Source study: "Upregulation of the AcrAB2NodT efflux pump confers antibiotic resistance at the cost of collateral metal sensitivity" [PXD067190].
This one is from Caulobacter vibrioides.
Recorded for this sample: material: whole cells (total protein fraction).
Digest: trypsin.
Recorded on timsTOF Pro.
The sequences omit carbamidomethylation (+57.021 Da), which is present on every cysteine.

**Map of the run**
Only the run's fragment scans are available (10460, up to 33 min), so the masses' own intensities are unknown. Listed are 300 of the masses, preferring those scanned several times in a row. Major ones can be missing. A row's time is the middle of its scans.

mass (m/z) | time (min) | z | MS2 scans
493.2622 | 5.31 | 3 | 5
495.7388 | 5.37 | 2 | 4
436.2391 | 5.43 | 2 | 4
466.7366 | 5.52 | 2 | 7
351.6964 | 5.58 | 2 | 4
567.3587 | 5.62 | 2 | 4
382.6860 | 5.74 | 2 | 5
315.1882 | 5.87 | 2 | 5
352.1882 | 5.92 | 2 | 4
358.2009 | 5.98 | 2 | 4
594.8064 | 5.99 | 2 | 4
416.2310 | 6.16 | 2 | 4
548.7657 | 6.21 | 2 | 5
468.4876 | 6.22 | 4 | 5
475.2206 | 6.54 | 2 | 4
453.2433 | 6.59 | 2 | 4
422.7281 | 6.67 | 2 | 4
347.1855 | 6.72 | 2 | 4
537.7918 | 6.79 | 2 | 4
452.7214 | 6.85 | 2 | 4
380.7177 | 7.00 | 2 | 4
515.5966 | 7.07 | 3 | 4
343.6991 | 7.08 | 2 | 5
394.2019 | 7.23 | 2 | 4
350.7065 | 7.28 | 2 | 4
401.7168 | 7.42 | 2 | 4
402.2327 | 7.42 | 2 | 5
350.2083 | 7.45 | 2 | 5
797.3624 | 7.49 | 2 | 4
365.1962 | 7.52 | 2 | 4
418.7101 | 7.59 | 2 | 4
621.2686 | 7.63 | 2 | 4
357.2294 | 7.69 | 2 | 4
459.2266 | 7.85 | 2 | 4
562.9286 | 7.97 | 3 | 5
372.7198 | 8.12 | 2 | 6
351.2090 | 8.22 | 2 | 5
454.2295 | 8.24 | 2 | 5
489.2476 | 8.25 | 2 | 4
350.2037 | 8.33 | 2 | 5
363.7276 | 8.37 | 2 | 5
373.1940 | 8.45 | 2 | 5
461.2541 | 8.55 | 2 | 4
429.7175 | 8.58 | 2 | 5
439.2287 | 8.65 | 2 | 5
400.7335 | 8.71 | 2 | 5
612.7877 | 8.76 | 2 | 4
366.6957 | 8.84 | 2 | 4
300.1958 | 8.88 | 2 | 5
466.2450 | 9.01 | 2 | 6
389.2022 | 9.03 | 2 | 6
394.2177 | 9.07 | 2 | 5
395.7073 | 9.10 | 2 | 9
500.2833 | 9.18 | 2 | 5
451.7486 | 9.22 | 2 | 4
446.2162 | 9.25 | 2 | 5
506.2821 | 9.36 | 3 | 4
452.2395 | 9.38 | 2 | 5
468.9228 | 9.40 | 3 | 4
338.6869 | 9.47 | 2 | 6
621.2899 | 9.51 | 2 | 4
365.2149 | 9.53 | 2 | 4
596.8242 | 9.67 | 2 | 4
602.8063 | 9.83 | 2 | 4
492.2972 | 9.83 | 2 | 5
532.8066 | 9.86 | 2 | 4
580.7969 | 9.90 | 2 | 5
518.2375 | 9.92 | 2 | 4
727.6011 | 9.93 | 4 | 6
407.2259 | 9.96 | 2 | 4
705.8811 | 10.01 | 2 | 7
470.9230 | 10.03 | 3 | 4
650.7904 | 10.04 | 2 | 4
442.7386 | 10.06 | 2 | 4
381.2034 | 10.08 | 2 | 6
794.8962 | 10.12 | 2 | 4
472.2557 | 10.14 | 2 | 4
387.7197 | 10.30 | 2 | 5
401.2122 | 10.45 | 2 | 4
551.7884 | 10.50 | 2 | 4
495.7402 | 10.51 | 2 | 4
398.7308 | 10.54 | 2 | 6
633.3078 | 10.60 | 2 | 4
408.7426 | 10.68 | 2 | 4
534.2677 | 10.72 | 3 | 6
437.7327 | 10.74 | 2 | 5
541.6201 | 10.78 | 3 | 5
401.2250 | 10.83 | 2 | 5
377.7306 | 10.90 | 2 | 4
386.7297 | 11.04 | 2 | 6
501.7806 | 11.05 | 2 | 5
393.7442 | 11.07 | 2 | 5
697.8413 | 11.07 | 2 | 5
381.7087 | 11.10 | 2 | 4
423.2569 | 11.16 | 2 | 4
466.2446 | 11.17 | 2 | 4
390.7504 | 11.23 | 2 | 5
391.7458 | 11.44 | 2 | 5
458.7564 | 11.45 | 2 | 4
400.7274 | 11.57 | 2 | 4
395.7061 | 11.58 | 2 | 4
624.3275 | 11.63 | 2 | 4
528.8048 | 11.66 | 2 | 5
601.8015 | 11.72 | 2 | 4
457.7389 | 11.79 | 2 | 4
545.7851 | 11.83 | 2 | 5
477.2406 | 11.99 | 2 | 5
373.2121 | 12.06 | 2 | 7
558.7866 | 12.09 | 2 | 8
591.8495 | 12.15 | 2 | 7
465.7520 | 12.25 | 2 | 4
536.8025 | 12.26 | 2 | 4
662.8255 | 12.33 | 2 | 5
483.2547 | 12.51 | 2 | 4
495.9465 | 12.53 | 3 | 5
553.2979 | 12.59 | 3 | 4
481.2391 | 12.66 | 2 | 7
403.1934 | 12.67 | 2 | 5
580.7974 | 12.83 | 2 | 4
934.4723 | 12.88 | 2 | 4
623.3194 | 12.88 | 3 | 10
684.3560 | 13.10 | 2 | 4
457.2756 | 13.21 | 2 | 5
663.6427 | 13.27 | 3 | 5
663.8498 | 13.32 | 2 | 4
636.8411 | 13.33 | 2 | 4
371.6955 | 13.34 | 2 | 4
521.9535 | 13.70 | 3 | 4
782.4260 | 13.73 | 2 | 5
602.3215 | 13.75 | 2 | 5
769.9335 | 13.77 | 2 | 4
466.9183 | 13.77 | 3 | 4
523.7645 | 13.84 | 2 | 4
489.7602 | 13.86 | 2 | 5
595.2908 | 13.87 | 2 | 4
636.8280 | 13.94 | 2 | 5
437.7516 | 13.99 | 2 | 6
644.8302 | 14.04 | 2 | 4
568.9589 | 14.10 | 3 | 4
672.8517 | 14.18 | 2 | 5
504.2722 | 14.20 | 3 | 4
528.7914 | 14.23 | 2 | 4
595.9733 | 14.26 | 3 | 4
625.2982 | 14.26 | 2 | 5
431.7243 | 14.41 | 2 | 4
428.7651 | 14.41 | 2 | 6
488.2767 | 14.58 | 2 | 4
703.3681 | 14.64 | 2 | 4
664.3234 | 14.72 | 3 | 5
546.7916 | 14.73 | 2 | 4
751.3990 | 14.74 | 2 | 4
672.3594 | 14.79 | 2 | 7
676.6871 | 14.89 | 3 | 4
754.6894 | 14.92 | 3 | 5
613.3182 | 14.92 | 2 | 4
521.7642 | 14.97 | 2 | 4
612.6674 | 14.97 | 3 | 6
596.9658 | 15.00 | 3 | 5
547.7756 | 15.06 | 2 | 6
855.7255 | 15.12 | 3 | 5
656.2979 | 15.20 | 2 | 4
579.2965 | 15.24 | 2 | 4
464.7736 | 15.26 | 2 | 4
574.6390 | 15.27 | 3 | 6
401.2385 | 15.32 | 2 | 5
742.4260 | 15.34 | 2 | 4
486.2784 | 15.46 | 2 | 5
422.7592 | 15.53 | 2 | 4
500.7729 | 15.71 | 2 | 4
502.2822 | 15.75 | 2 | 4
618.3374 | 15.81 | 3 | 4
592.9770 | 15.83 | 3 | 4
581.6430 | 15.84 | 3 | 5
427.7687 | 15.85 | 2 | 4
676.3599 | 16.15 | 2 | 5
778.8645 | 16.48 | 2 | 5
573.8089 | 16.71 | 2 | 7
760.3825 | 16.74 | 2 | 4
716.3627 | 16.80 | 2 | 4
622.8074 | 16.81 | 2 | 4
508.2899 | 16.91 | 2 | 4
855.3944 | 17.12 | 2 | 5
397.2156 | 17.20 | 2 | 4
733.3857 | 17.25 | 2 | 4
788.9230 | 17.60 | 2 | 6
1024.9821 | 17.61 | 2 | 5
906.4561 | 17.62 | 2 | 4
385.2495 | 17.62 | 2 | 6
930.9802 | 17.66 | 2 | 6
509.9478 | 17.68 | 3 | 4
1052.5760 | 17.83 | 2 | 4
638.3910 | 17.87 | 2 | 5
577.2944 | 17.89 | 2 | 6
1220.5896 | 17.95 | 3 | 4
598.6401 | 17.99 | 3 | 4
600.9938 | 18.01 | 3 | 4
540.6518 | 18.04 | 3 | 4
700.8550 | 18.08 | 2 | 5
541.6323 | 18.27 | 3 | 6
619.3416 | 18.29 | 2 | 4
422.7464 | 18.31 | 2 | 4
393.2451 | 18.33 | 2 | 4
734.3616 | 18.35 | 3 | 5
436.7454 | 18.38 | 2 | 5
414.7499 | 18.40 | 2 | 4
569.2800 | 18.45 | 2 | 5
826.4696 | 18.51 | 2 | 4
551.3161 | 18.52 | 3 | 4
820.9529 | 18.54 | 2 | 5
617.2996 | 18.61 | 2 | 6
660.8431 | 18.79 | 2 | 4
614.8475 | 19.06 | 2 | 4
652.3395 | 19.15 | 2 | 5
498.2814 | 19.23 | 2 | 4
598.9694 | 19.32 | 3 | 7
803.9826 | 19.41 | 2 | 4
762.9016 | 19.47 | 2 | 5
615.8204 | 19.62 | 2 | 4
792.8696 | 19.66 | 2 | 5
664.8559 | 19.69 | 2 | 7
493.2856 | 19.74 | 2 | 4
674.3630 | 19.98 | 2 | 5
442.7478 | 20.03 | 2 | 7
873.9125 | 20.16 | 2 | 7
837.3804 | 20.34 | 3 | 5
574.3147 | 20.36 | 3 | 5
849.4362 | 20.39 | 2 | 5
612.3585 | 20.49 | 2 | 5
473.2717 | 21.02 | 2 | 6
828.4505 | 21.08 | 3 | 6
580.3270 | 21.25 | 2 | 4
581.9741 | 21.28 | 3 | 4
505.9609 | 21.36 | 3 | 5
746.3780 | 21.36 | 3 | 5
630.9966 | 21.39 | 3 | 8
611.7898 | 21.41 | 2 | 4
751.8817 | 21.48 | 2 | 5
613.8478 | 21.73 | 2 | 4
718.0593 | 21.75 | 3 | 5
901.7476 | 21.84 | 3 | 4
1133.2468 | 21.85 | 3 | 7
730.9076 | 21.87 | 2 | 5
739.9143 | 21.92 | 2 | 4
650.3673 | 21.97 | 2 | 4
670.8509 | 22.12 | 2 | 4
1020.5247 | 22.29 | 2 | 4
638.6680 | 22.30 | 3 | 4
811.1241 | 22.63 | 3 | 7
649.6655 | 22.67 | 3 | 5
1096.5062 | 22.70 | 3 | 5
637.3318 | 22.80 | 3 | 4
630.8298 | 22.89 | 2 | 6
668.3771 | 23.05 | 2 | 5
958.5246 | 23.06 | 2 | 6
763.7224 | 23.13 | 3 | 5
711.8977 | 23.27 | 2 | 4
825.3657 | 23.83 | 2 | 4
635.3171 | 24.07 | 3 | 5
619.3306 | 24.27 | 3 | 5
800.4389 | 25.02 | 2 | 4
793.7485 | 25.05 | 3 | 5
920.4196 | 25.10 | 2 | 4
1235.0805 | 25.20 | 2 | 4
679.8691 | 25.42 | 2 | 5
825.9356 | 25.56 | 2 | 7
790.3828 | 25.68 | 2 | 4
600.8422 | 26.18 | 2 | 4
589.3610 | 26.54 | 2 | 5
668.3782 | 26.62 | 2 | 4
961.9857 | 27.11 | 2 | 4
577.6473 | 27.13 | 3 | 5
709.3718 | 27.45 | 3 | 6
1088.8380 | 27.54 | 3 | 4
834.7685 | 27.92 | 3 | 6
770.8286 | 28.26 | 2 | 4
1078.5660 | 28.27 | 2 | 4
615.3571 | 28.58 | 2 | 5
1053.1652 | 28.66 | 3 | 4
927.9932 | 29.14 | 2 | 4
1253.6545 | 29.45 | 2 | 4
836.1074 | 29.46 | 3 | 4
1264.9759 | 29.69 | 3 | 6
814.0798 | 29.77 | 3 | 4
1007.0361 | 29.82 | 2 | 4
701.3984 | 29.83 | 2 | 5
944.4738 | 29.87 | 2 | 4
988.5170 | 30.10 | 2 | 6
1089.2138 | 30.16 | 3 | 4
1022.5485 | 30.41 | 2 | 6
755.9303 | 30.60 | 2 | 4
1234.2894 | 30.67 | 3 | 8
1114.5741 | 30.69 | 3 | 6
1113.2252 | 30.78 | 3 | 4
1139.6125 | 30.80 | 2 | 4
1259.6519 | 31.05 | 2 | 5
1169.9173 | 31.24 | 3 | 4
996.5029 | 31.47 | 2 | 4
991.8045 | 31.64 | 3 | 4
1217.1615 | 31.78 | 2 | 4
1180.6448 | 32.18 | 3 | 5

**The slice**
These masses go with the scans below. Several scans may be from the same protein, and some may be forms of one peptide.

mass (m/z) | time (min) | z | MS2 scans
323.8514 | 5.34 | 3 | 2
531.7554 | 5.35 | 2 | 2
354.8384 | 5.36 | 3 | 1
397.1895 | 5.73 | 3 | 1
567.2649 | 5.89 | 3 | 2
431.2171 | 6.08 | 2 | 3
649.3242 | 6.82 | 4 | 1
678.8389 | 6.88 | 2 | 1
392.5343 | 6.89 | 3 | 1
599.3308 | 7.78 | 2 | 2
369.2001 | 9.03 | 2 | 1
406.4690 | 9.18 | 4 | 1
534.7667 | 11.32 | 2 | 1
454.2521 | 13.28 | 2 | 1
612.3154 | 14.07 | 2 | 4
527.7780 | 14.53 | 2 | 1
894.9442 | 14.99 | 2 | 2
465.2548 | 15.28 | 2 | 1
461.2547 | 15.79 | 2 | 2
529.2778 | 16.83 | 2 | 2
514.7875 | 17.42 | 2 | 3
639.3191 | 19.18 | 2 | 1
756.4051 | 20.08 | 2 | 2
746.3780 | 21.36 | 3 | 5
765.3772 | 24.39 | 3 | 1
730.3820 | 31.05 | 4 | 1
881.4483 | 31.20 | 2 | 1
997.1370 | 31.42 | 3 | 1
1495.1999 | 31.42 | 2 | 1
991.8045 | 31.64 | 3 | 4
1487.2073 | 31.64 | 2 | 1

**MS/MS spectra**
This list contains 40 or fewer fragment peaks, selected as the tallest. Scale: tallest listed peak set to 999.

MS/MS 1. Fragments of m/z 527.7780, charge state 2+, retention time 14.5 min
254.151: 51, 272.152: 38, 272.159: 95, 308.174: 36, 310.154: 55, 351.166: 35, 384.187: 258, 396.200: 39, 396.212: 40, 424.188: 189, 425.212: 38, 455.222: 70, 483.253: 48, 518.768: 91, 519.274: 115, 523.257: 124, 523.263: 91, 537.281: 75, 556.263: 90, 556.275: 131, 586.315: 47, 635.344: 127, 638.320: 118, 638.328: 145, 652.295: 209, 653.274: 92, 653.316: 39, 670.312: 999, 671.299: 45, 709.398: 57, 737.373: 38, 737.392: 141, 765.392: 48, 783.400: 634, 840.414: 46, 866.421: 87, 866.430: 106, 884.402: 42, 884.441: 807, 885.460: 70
Match: GITINTAHVE
Estimated probability: 99%
Alternatives: nothing close
Ions assigned: 254.151 [b3-H2O]; 272.159 [b3]; 384.187 [y3]; 396.200 [b8-NH3 2+]; 424.188 [int NTAH]; 455.222 [y4]; 518.768 [prec-H2O 2+]; 519.274 [prec-H2O 2+ isotope]; 556.275 [y5]; 652.295 [y6-H2O]; 670.312 [y6]; 765.392 [y7-H2O]; 783.400 [y7]; 866.430 [y8-H2O]; 884.441 [y8]

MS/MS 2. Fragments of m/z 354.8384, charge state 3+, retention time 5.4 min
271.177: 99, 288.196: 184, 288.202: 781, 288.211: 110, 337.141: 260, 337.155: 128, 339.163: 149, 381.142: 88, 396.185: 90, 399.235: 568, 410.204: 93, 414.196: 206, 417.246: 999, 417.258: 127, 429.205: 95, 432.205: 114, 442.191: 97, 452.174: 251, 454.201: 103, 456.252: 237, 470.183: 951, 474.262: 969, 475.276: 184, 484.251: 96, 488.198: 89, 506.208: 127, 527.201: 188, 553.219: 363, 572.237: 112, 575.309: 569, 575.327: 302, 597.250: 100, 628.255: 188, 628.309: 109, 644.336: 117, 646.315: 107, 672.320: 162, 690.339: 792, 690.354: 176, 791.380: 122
Match: EDKDTGELR
Estimated probability: 99%
Alternatives: nothing close
Ions assigned: 271.177 [y2-NH3]; 288.202 [y2]; 337.155 [y6-NH3 2+]; 399.235 [y3-H2O]; 417.246 [y3]; 456.252 [y4-H2O]; 470.183 [b4-H2O]; 474.262 [y4]; 488.198 [b4]; 575.309 [y5]; 628.255 [b6-H2O]; 672.320 [y6-H2O]; 690.339 [y6]

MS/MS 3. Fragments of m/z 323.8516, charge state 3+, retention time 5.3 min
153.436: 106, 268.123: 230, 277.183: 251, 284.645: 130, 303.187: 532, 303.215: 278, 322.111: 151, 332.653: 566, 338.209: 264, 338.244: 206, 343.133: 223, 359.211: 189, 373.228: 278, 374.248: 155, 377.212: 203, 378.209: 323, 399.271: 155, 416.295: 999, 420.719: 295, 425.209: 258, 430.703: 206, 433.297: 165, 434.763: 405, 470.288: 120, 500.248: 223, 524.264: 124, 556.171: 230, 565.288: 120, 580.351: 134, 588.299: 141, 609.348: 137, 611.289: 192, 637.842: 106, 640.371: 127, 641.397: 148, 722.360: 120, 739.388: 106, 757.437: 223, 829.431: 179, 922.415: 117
Match: TIDSHIKR
Estimated probability: 95%
Alternatives: nothing close
Ions assigned: 277.183 [y4 2+]; 303.215 [y2]; 378.209 [y6 2+]; 399.271 [y3-NH3]; 416.295 [y3]

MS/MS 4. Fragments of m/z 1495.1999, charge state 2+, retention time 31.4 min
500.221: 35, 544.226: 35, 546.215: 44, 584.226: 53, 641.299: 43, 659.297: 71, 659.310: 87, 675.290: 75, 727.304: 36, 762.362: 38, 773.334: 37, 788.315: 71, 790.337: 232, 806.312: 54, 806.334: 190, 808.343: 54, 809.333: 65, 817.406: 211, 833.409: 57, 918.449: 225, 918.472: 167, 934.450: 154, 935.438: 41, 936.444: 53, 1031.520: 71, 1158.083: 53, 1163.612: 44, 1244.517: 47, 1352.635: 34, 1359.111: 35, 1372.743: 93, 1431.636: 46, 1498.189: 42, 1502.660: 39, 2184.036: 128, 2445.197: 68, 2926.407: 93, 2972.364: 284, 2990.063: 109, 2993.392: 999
Match: EGVEMIM(ox)PGDNAELDVELITPIAMEEK
Estimated probability: 90%
Alternatives: nothing close
Ions assigned: 546.215 [b5]; 584.226 [int PGDNAE]; 641.299 [b6-H2O]; 659.310 [b6]; 788.315 [b7-H2O]; 806.334 [b7]; 817.406 [y7]; 918.449 [y8]; 1031.520 [y9]; 1352.635 [y24 2+]; 1372.743 [y12]; 1502.660 [b14]; 2184.036 [y20]

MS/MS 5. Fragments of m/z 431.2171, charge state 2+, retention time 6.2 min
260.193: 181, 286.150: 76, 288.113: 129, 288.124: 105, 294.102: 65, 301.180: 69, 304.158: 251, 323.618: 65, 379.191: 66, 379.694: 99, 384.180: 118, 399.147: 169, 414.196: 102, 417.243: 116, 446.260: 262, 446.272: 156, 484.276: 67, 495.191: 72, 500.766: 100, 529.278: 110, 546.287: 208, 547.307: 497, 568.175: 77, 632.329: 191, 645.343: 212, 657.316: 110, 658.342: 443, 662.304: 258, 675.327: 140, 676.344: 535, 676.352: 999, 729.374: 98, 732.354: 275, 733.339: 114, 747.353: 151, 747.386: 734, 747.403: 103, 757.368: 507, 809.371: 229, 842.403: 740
Match: NAETGELK
Estimated probability: 99%
Alternatives: nothing close
Ions assigned: 260.193 [y2]; 399.147 [b4-NH3]; 446.260 [y4]; 547.307 [y5]; 658.342 [y6-H2O]; 676.352 [y6]; 729.374 [y7-H2O]; 747.386 [y7]

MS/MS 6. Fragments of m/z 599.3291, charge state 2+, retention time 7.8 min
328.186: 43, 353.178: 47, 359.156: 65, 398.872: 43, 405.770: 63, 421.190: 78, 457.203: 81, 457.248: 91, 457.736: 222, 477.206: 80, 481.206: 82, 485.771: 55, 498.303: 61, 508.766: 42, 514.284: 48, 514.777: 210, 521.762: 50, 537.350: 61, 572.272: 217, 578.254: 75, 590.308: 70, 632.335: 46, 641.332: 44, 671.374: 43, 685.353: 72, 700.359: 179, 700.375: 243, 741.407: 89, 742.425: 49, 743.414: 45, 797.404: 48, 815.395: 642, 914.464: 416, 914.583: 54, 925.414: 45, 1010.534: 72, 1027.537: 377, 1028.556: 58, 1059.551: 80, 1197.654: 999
Match: AVIVDKDNAPR
Estimated probability: 99%
Alternatives: nothing close
Ions assigned: 328.186 [int IVD]; 359.156 [int DKD]; 457.248 [y4]; 457.736 [y8 2+]; 514.284 [y9 2+]; 572.272 [y5]; 700.375 [y6]; 741.407 [b7]; 815.395 [y7]; 914.464 [y8]; 1010.534 [y9-NH3]; 1027.537 [y9]; 1197.654 [prec]

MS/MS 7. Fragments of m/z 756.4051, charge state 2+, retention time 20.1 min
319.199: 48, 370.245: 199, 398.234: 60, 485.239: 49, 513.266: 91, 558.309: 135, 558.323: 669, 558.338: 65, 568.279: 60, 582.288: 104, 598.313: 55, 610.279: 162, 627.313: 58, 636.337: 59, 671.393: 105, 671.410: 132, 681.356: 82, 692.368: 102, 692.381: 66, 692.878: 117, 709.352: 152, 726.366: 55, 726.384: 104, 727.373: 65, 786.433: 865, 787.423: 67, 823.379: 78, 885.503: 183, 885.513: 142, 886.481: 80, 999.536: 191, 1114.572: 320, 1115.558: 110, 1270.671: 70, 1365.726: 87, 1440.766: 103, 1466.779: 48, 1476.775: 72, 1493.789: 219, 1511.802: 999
Match: AGIGVDNVDIPAATAK
Estimated probability: 99%
Alternatives: nothing close
Ions assigned: 319.199 [y3]; 370.245 [a5]; 398.234 [b5]; 513.266 [b6]; 558.323 [y6]; 598.313 [y12-H2O 2+]; 610.279 [b7-NH3]; 627.313 [b7]; 671.410 [y7]; 692.381 [y14 2+]; 709.352 [b8-NH3]; 726.384 [b8]; 786.433 [y8]; 823.379 [b9-H2O]; 885.503 [y9]; 999.536 [y10]; 1114.572 [y11]; 1270.671 [y13]; 1365.726 [b15]; 1440.766 [y15]; 1511.802 [prec]

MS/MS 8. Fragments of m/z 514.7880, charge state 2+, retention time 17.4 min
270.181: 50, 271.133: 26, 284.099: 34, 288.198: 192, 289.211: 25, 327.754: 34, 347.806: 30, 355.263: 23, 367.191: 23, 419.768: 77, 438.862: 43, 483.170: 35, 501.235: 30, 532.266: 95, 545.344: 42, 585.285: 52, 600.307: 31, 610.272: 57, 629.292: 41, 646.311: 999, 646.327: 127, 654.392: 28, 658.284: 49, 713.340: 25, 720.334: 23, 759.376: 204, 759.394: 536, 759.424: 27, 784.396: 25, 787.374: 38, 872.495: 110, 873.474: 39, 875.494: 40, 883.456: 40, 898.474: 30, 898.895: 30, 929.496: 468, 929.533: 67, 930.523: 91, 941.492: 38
Match: VGLINEDIR
Estimated probability: 99%
Alternatives: nothing close
Ions assigned: 270.181 [b3]; 288.198 [y2]; 532.266 [y4]; 629.292 [y5-NH3]; 646.311 [y5]; 759.394 [y6]; 872.495 [y7]; 929.496 [y8]

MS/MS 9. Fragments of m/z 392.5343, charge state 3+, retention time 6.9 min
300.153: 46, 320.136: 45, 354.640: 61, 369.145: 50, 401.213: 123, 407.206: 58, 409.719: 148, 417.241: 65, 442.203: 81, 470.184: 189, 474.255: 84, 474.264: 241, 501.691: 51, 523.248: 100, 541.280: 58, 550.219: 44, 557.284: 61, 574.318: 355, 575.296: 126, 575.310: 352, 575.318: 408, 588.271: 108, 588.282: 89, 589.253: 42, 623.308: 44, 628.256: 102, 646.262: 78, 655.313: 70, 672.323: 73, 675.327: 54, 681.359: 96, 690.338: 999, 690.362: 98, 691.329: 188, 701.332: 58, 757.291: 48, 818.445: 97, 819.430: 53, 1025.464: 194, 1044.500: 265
Against scan 2, this peptide measures about 113.09 Da heavier. Recurring here: that scan's y3, y4, y5 and y6.
Match: IEDKDTGELR
Estimated probability: 99%
Alternatives: nothing close
Ions assigned: 300.153 [int GEL]; 401.213 [y7-NH3 2+]; 409.719 [y7 2+]; 417.241 [y3]; 474.264 [y4]; 523.248 [y9-NH3 2+]; 575.318 [y5]; 672.323 [y6-H2O]; 690.338 [y6]; 1044.500 [y9-H2O]

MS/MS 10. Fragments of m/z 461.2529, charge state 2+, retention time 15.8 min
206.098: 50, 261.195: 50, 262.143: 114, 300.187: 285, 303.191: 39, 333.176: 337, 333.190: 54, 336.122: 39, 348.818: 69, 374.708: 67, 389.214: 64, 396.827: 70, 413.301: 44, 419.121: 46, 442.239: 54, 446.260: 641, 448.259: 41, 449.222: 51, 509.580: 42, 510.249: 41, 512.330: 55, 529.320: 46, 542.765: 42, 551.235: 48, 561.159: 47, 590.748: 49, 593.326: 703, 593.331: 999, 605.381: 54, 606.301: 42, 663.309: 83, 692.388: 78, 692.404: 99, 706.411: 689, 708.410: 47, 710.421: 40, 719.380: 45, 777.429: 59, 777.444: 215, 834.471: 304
Match: SGAIFIADK
Estimated probability: 99%
Alternatives: nothing close
Ions assigned: 333.176 [y3]; 446.260 [y4]; 593.331 [y5]; 706.411 [y6]; 777.444 [y7]; 834.471 [y8]

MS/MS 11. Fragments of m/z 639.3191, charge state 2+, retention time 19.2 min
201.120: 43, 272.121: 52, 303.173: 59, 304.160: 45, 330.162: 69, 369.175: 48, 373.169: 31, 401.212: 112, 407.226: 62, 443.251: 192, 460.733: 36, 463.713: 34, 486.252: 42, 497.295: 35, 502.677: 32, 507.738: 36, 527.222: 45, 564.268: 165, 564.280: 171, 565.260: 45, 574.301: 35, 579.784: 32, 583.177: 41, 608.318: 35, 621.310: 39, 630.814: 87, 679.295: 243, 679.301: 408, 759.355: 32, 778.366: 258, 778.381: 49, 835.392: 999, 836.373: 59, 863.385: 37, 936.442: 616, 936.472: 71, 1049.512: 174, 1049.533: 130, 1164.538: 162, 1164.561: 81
Match: IDLTGVDYPER
Estimated probability: 99%
Alternatives: nothing close
Ions assigned: 201.120 [a2]; 272.121 [int GVD]; 304.160 [y2]; 373.169 [int TGVD]; 401.212 [y3]; 443.251 [b4]; 564.280 [y4]; 630.814 [prec-NH3 2+]; 679.301 [y5]; 778.366 [y6]; 835.392 [y7]; 936.442 [y8]; 1049.533 [y9]; 1164.561 [y10]

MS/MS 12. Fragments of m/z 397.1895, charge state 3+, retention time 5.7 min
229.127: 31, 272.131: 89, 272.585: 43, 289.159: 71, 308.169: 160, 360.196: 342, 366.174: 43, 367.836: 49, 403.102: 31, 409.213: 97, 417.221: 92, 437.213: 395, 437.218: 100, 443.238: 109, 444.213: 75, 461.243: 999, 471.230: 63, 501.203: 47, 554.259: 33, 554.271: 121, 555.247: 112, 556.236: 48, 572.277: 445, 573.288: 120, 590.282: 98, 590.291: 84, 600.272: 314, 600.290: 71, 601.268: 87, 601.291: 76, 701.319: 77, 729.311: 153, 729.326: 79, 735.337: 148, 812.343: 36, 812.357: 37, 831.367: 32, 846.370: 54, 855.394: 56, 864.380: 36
Match: AHVEYETANR
Estimated probability: 99%
Alternatives: nothing close
Ions assigned: 272.131 [y2-NH3]; 289.159 [y2]; 308.169 [b3]; 360.196 [y3]; 366.174 [int HVE]; 437.213 [b4]; 443.238 [y4-H2O]; 444.213 [y4-NH3]; 461.243 [y4]; 572.277 [y5-H2O]; 590.291 [y5]; 600.272 [b5]; 701.319 [a6]; 729.311 [b6]; 735.337 [y6-H2O]; 812.357 [b7-H2O]; 864.380 [y7-H2O]

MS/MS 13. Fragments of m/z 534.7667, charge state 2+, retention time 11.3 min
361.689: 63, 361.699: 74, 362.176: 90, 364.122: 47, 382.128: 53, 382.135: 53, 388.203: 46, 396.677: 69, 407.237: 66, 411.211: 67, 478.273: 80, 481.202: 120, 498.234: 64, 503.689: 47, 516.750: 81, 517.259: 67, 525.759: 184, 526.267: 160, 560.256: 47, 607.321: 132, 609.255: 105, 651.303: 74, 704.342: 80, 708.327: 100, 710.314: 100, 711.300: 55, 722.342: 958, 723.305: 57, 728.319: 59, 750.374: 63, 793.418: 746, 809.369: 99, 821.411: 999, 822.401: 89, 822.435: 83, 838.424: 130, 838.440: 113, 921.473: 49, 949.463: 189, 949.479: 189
Match: AGLVHEDVQT
Estimated probability: 99%
Alternatives: nothing close
Ions assigned: 364.122 [int HED-H2O]; 382.135 [int HED]; 407.237 [int GLVH]; 411.211 [b8 2+]; 478.273 [b5]; 481.202 [int VHED]; 525.759 [prec-H2O 2+]; 607.321 [b6]; 704.342 [b7-H2O]; 710.314 [y6-H2O]; 711.300 [y6-NH3]; 722.342 [b7]; 728.319 [y6]; 793.418 [a8]; 809.369 [y7-H2O]; 821.411 [b8]; 921.473 [a9]; 949.479 [b9]

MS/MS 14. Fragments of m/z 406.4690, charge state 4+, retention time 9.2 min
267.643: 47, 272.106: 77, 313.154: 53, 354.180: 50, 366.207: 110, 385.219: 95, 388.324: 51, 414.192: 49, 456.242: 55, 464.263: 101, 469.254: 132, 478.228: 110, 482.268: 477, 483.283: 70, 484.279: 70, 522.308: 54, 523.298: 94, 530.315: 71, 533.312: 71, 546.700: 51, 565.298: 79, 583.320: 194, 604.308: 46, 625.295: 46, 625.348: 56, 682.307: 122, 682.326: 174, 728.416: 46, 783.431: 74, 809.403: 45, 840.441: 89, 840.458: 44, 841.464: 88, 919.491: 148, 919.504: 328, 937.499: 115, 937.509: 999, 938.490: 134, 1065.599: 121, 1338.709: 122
Match: GQVLCKPGSITPHTK
Estimated probability: 99%
Alternatives: nothing close
Ions assigned: 385.219 [y3]; 456.242 [int PGSIT]; 464.263 [y4-H2O]; 469.254 [y9 2+]; 482.268 [y4]; 533.312 [y10 2+]; 583.320 [y5]; 604.308 [y11-H2O 2+]; 783.431 [b7]; 840.441 [b8]; 840.458 [y8]; 919.504 [y9-H2O]; 937.509 [y9]; 1065.599 [y10]; 1338.709 [y12]

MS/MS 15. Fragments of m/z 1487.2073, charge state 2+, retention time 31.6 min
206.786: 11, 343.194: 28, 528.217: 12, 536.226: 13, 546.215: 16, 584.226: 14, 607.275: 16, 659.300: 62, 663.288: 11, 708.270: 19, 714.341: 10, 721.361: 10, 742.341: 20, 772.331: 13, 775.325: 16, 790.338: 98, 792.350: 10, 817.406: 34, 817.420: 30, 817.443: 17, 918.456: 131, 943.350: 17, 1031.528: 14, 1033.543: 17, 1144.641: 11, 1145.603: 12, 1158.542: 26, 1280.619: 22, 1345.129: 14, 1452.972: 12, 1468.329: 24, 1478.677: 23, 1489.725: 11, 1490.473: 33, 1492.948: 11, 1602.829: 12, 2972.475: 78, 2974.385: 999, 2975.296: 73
Compared with scan 4, this peptide measures about 15.99 Da lighter. Shared peaks include scan 4's b5, b6, y7, y8 and y9. Shifted by that mass: scan 4's b7 to 790.338.
Match: EGVEMIMPGDNAELDVELITPIAMEEK
Estimated probability: 90%
Alternatives: nothing close
Ions assigned: 528.217 [b5-H2O]; 536.226 [y4]; 546.215 [b5]; 584.226 [int PGDNAE]; 607.275 [y5]; 659.300 [b6]; 772.331 [b7-H2O]; 790.338 [b7]; 817.406 [y7]; 918.456 [y8]; 1031.528 [y9]; 1144.641 [y10]; 1478.677 [prec-NH3 2+]

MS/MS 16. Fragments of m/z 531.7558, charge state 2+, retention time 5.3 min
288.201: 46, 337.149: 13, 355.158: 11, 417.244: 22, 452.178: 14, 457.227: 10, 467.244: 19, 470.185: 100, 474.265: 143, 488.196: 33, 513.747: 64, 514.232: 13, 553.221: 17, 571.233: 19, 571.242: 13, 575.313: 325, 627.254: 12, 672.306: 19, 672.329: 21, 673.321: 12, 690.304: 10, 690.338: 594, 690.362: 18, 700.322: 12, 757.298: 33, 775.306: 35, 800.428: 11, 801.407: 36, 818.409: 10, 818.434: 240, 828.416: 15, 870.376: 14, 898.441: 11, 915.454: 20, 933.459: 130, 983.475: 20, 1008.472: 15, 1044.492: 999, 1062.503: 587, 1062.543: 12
Same neutral mass as scan 2, at another charge and at about the same time. The peaks in common include that scan's b4, y2, y3, y4, y5 and y6.
Match: EDKDTGELR
Estimated probability: 99%
Alternatives: nothing close
Ions assigned: 288.201 [y2]; 355.158 [b3-H2O]; 417.244 [y3]; 470.185 [b4-H2O]; 474.265 [y4]; 488.196 [b4]; 571.233 [b5-H2O]; 575.313 [y5]; 672.329 [y6-H2O]; 690.338 [y6]; 757.298 [b7-H2O]; 775.306 [b7]; 800.428 [y7-H2O]; 801.407 [y7-NH3]; 818.434 [y7]; 870.376 [b8-H2O]; 915.454 [y8-H2O]; 933.459 [y8]; 1062.503 [prec]

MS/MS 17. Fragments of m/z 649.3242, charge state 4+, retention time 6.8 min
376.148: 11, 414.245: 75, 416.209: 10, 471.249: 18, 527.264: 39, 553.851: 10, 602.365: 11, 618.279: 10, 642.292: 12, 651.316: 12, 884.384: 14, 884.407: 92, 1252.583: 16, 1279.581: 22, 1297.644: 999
Match: unassigned

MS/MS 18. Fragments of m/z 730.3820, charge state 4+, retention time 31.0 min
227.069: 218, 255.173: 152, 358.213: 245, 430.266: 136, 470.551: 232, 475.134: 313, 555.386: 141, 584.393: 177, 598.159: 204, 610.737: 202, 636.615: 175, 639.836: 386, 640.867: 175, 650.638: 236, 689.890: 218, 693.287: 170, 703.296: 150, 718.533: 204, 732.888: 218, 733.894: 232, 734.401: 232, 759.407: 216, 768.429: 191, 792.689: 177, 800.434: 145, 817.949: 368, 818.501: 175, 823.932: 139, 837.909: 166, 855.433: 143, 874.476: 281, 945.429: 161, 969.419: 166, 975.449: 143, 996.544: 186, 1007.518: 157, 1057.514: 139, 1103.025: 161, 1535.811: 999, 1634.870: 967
Match: AAITLIDDDENIVASVSLALESHGHTVK
Estimated probability: 90%
Alternatives: nothing close
Ions assigned: 639.836 [y12 2+]; 732.888 [y14 2+]; 759.407 [y15-H2O 2+]; 817.949 [y16 2+]; 874.476 [y17 2+]; 1007.518 [y9]; 1057.514 [b10]; 1535.811 [y15]; 1634.870 [y16]

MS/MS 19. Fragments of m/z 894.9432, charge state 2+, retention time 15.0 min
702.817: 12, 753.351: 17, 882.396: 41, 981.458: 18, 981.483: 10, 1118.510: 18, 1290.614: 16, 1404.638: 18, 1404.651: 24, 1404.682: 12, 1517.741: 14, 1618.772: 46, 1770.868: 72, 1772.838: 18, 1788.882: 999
Relative to scan 1, this peptide measures about 734.33 Da heavier. Shifted by that mass: scan 1's y3 to 1118.510 (y9 here), y5 to 1290.614 (y11 here), y6 to 1404.651 (y12 here), y7 to 1517.741 (y13 here), y8 to 1618.772 (y14 here).
Match: GITINTAHVEYETANR
Estimated probability: 99%
Alternatives: nothing close
Ions assigned: 702.817 [y12 2+]; 753.351 [y6]; 882.396 [y7]; 981.458 [y8]; 1118.510 [y9]; 1290.614 [y11]; 1404.651 [y12]; 1517.741 [y13]; 1618.772 [y14]; 1788.882 [prec]

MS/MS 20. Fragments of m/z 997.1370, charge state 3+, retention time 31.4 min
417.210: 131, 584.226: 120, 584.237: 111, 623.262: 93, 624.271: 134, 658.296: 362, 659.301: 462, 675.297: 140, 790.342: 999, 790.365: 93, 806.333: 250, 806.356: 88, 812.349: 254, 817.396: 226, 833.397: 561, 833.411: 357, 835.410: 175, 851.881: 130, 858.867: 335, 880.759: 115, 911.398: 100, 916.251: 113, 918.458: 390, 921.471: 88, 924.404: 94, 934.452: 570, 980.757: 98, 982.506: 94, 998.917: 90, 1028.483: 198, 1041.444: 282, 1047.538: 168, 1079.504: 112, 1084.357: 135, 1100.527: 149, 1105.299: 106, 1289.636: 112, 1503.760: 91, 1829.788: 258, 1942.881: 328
Compared with scan 15, this peptide measures about 15.99 Da heavier. Recurring here: that scan's b6 and b7. Shifted by that mass: that scan's y5 to 623.262, y7 to 833.411, y8 to 934.452, y9 to 1047.538.
Match: EGVEMIMPGDNAELDVELITPIAM(ox)EEK
Estimated probability: 90%
Alternatives: nothing close
Ions assigned: 417.210 [y7 2+]; 584.226 [int PGDNAE]; 623.262 [y5]; 659.301 [b6]; 790.342 [b7]; 833.411 [y7]; 934.452 [y8]; 1041.444 [b10-H2O]; 1047.538 [y9]; 1100.527 [y20 2+]; 1503.760 [y13]; 1829.788 [b17]; 1942.881 [b18]

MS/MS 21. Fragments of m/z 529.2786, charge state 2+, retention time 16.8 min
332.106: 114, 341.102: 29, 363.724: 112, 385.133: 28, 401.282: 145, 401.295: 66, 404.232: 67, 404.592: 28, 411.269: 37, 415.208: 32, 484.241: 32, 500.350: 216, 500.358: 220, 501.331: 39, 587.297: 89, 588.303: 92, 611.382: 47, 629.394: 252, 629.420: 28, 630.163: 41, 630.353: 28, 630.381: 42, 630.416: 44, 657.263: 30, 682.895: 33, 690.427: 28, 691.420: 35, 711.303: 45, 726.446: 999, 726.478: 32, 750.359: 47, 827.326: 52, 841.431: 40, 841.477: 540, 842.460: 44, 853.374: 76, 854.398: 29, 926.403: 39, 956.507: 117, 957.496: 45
Match: TDDPEVLIR
Estimated probability: 99%
Alternatives: nothing close
Ions assigned: 332.106 [b3]; 363.724 [y6 2+]; 401.282 [y3]; 500.358 [y4]; 611.382 [y5-H2O]; 629.394 [y5]; 657.263 [b6]; 726.446 [y6]; 841.477 [y7]; 956.507 [y8]

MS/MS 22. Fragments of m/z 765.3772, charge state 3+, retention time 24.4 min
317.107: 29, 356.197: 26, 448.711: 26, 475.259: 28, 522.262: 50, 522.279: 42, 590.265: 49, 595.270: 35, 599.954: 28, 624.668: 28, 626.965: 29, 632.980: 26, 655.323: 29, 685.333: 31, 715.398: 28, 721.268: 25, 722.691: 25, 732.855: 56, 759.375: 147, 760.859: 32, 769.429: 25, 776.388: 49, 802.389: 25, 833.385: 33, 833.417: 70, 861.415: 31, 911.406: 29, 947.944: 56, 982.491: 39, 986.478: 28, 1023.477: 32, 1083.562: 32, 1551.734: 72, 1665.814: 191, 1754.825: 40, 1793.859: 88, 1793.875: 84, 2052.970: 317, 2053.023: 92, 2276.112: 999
Match: QIASTELSDDGDALIKDPMFK
Estimated probability: 90%
Alternatives: nothing close
Ions assigned: 522.279 [y4]; 722.691 [y20 3+]; 732.855 [y13 2+]; 759.375 [prec-H2O 3+]; 1551.734 [y14]; 1754.825 [b17-H2O]; 1793.859 [y16]; 2052.970 [y19]

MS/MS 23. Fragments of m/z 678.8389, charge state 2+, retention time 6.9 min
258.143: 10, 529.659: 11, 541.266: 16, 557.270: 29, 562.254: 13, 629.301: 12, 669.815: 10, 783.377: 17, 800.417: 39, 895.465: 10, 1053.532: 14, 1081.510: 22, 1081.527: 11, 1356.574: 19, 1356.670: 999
Match: VEGRDPQIGEEK
Estimated probability: 90%
Alternatives: nothing close
Ions assigned: 258.143 [a3]; 541.266 [b10 2+]; 557.270 [b5]; 629.301 [y11 2+]; 800.417 [y7]; 895.465 [b8]; 1053.532 [y9-H2O]; 1081.527 [b10]; 1356.670 [prec]

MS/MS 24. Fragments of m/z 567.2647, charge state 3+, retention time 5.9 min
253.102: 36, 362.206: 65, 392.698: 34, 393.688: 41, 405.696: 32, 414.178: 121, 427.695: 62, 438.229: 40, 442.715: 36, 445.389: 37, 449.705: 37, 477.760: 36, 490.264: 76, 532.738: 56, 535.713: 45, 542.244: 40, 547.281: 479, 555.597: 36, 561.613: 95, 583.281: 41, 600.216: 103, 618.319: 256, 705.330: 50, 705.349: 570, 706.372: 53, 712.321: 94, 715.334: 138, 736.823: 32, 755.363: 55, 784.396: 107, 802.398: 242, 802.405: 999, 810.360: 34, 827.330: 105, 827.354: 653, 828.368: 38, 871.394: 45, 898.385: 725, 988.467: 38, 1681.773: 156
Match: ARPEEEDAPSAGGAAGSK
Estimated probability: 99%
Alternatives: nothing close
Ions assigned: 362.206 [y4]; 392.698 [y10-H2O 2+]; 414.178 [b7 2+]; 449.705 [b8 2+]; 490.264 [y6]; 532.738 [b10-H2O 2+]; 547.281 [y7]; 583.281 [b5]; 600.216 [int PEEED]; 618.319 [y8]; 705.349 [y9]; 712.321 [b6]; 736.823 [y16 2+]; 784.396 [y10-H2O]; 802.405 [y10]; 827.354 [b7]; 898.385 [b8]; 988.467 [y12]

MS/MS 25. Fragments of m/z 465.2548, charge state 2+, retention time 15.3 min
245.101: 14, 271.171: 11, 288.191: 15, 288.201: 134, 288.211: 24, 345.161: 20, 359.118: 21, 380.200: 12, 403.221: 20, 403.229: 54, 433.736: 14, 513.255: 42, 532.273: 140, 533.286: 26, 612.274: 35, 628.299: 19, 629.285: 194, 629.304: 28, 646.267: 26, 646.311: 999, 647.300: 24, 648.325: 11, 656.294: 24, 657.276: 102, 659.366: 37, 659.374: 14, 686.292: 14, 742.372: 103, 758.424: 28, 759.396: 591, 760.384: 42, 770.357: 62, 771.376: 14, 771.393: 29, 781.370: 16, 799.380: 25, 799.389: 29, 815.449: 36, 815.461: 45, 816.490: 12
Against scan 8, this peptide measures about 99.07 Da lighter. Shared peaks include scan 8's y2, y4, y5 and y6.
Match: GLINEDIR
Estimated probability: 99%
Alternatives: nothing close
Ions assigned: 271.171 [y2-NH3]; 288.201 [y2]; 359.118 [int NED]; 380.200 [y6 2+]; 403.229 [y3]; 532.273 [y4]; 628.299 [y5-H2O]; 629.285 [y5-NH3]; 646.311 [y5]; 742.372 [y6-NH3]; 759.396 [y6]

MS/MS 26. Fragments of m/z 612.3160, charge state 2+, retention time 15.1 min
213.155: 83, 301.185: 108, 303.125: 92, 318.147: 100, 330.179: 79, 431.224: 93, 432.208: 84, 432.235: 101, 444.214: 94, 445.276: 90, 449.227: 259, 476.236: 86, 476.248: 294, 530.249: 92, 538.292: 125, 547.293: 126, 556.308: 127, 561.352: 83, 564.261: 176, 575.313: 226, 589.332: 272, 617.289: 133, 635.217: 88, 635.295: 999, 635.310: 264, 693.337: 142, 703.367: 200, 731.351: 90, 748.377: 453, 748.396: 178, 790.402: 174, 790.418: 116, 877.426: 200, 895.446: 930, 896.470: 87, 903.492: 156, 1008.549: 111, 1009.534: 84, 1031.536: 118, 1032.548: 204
Compared with scan 10, the neutral mass is about 302.13 Da heavier. Shifted by that mass: that scan's y3 to 635.295 (y6 here), y4 to 748.377 (y7 here), y5 to 895.446 (y8 here), y6 to 1008.549 (y9 here).
Match: SGAIFIADKQSS
Estimated probability: 99%
Alternatives: nothing close
Ions assigned: 303.125 [y3-H2O]; 318.147 [y6 2+]; 431.224 [y4-H2O]; 432.208 [y4-NH3]; 445.276 [int AIFI]; 449.227 [y4]; 476.248 [b5]; 564.261 [y5]; 589.332 [b6]; 617.289 [y6-H2O]; 635.295 [y6]; 731.351 [y7-NH3]; 748.377 [y7]; 877.426 [y8-H2O]; 895.446 [y8]; 903.492 [b9]; 1008.549 [y9]; 1031.536 [b10]

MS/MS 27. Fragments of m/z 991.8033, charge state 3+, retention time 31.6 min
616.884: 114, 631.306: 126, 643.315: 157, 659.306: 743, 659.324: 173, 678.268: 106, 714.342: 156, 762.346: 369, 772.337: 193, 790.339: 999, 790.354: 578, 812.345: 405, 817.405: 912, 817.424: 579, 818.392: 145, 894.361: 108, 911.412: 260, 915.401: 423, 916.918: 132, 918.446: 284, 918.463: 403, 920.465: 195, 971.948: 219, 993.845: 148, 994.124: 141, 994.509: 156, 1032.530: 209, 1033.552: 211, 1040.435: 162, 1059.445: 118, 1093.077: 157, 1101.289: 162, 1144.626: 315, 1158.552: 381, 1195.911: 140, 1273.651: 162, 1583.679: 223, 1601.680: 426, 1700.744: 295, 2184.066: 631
The same neutral mass as scan 15, in a different charge state and at about the same time. Recurring here: that scan's b6, y7, y8 and y10.
Match: EGVEMIMPGDNAELDVELITPIAMEEK
Estimated probability: 90%
Alternatives: nothing close
Ions assigned: 631.306 [a6]; 659.306 [b6]; 772.337 [b7-H2O]; 817.405 [y7]; 918.463 [y8]; 1059.445 [b10]; 1144.626 [y10]; 1583.679 [b15-H2O]; 1601.680 [b15]; 1700.744 [b16]; 2184.066 [y20]

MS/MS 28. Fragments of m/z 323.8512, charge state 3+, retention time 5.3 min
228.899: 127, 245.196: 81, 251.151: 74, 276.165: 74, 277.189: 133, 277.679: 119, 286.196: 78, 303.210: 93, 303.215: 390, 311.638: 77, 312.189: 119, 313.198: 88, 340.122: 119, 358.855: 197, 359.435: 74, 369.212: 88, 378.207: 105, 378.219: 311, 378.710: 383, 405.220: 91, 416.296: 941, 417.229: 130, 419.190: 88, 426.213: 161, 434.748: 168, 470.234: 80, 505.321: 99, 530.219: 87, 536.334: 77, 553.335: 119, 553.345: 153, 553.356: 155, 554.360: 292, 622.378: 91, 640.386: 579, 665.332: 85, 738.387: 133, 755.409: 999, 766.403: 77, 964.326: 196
Same precursor as scan 3 and at about the same time. Shared peaks include that scan's y2, y3 and y6 2+.
Match: TIDSHIKR
Estimated probability: 99%
Alternatives: nothing close
Ions assigned: 251.151 [int HI]; 303.215 [y2]; 312.189 [y5-NH3 2+]; 340.122 [int DSH]; 369.212 [y6-H2O 2+]; 378.207 [y6 2+]; 416.296 [y3]; 434.748 [y7 2+]; 536.334 [y4-NH3]; 553.356 [y4]; 622.378 [y5-H2O]; 640.386 [y5]; 738.387 [y6-NH3]; 755.409 [y6]

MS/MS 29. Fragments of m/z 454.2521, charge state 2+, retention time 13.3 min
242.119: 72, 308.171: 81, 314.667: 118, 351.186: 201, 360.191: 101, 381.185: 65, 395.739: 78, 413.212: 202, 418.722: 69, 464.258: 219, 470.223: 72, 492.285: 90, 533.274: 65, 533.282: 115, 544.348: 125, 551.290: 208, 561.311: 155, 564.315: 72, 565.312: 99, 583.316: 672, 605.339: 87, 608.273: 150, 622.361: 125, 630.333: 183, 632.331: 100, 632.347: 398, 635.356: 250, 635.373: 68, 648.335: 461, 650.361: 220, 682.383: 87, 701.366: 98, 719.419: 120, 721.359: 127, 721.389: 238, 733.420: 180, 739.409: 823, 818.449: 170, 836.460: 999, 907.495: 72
Match: APGVLGHSVA
Estimated probability: 99%
Alternatives: nothing close
Ions assigned: 308.171 [int LGH]; 351.186 [b8-H2O 2+]; 360.191 [b8 2+]; 381.185 [int GHSV]; 413.212 [y4]; 561.311 [int PGVLGH]; 565.312 [y6-H2O]; 583.316 [y6]; 632.347 [b7]; 682.383 [y7]; 701.366 [b8-H2O]; 721.389 [y8-H2O]; 739.409 [y8]; 818.449 [b9]; 836.460 [y9]; 907.495 [prec]

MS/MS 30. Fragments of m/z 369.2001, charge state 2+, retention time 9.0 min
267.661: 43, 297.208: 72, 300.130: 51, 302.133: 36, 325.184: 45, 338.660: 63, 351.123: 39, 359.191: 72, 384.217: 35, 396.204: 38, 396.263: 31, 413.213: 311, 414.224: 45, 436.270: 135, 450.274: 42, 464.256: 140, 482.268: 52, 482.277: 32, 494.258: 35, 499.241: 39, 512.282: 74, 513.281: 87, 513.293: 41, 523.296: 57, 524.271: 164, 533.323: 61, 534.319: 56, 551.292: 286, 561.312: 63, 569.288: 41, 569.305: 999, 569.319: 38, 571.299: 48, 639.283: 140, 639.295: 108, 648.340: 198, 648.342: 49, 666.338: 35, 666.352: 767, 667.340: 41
Against scan 29, this peptide measures about 170.10 Da lighter. Shifted by that mass: scan 29's y6 to 413.213 (y4 here), y7 to 512.282 (y5 here), y8 to 569.305 (y6 here), y9 to 666.352 (y7 here).
Match: APGVLGHS
Estimated probability: 99%
Alternatives: nothing close
Ions assigned: 300.130 [y3]; 325.184 [b4]; 413.213 [y4]; 512.282 [y5]; 551.292 [y6-H2O]; 561.312 [int PGVLGH]; 569.305 [y6]; 648.342 [y7-H2O]; 666.352 [y7]

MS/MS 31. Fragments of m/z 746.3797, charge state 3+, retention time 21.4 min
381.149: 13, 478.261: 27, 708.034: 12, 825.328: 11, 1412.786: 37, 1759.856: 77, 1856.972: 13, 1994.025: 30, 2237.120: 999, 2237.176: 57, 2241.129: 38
Match: DGAHESLDPAIVRPVSDPFSK
Estimated probability: 60%
Alternatives: nothing close
Ions assigned: 381.149 [b4]; 478.261 [y4]; 708.034 [y20 3+]; 825.328 [b8]; 1412.786 [y13]; 1759.856 [b17]; 1856.972 [y17]; 1994.025 [y18]; 2237.120 [prec]

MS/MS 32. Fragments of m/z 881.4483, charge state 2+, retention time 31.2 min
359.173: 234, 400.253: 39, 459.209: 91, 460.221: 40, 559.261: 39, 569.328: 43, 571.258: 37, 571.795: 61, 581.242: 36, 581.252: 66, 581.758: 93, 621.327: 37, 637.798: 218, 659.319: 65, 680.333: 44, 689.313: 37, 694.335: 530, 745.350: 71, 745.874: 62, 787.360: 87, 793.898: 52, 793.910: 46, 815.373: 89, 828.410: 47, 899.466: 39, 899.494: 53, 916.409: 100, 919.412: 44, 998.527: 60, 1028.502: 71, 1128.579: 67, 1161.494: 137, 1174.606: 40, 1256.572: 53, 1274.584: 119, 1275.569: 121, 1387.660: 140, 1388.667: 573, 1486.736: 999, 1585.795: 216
Match: NMITGAAQMDGAILVVSA
Estimated probability: 99%
Alternatives: nothing close
Ions assigned: 359.173 [b3]; 460.221 [b4]; 571.258 [b6-NH3]; 659.319 [b7]; 787.360 [b8]; 1161.494 [b12]; 1174.606 [y12]; 1256.572 [b13-H2O]; 1274.584 [b13]; 1387.660 [b14]; 1486.736 [b15]; 1585.795 [b16]

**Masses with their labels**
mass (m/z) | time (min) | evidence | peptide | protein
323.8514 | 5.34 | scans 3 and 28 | TIDSHIKR | DNA-binding response regulator (Q9ABJ0)
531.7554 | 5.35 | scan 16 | EDKDTGELR | rpmF
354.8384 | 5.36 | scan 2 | EDKDTGELR | rpmF
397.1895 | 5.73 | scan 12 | AHVEYETANR | tufA
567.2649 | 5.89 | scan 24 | ARPEEEDAPSAGGAAGSK | DNA-binding response regulator (Q9ABJ0)
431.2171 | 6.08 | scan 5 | NAETGELK | edd
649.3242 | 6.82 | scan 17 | no label | -
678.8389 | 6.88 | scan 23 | VEGRDPQIGEEK | tufA
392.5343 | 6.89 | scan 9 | IEDKDTGELR | rpmF
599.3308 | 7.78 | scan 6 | AVIVDKDNAPR | 3-hydroxyisobutyryl-CoA hydrolase (Q9A8K1)
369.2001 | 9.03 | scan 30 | APGVLGHS | nuoC
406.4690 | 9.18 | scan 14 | GQVLCKPGSITPHTK | tufA
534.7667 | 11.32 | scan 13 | AGLVHEDVQT | edd
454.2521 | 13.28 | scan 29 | APGVLGHSVA | nuoC
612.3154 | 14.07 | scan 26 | SGAIFIADKQSS | Biopolymer transport protein ExbD (Q9ABA9)
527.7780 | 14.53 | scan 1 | GITINTAHVE | tufA
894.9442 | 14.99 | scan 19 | GITINTAHVEYETANR | tufA
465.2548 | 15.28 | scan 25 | GLINEDIR | Biopolymer transport protein ExbD (Q9ABA9)
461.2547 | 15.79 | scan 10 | SGAIFIADK | Biopolymer transport protein ExbD (Q9ABA9)
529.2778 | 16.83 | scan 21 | TDDPEVLIR | 3-hydroxyisobutyryl-CoA hydrolase (Q9A8K1)
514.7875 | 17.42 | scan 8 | VGLINEDIR | Biopolymer transport protein ExbD (Q9ABA9)
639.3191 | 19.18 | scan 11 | IDLTGVDYPER | nuoC
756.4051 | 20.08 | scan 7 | AGIGVDNVDIPAATAK | D-3-phosphoglycerate dehydrogenase (Q9A3I9)
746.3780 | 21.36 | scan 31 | DGAHESLDPAIVRPVSDPFSK (uncertain) | edd, if the peptide is right
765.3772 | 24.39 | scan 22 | QIASTELSDDGDALIKDPMFK | Acyl-CoA dehydrogenase family protein (Q9A8P3)
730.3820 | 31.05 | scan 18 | AAITLIDDDENIVASVSLALESHGHTVK | DNA-binding response regulator (Q9ABJ0)
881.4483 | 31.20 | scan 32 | NMITGAAQMDGAILVVSA | tufA
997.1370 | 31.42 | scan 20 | EGVEMIMPGDNAELDVELITPIAM(ox)EEK | tufA
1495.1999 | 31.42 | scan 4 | EGVEMIM(ox)PGDNAELDVELITPIAMEEK | tufA
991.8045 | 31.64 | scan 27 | EGVEMIMPGDNAELDVELITPIAMEEK | tufA
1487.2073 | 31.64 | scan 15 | EGVEMIMPGDNAELDVELITPIAMEEK | tufA

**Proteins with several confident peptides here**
- Scans 1, 4, 12, 14, 15, 19, 20, 23, 27 and 32: 7 peptides of Elongation factor Tu (tufA, Q99QM0). These scans cover residues 60-75, 91-108, 179-190, 292-306 and 348-374 of its 396 residues.
- Scans 2, 9 and 16: 2 peptides of Large ribosomal subunit protein bL32 (rpmF, Q9A7K2). These scans cover residues 28-37 of its 60 residues.
- Scans 3, 18, 24 and 28: 3 peptides of DNA-binding response regulator (CC_0237, Q9ABJ0). These scans cover residues 2-29, 119-136 and 200-207 of its 235 residues.
- Scans 5 and 13: 2 peptides of Phosphogluconate dehydratase (edd, Q9A6N2). These scans cover residues 365-374 and 549-556 of its 602 residues. Scan 31 may belong here too.
- Scans 6 and 21: 2 peptides of 3-hydroxyisobutyryl-CoA hydrolase (CC_1352, Q9A8K1). These scans cover residues 2-10 and 309-319 of its 350 residues.
- Scans 8, 10, 25 and 26: 4 peptides of Biopolymer transport protein ExbD (CC_0322, Q9ABA9). These scans cover residues 79-90 and 144-152 of its 152 residues.
- Scans 11, 29 and 30: 3 peptides of NADH-quinone oxidoreductase subunit C (nuoC, Q9A6X2). These scans cover residues 16-25 and 57-67 of its 197 residues.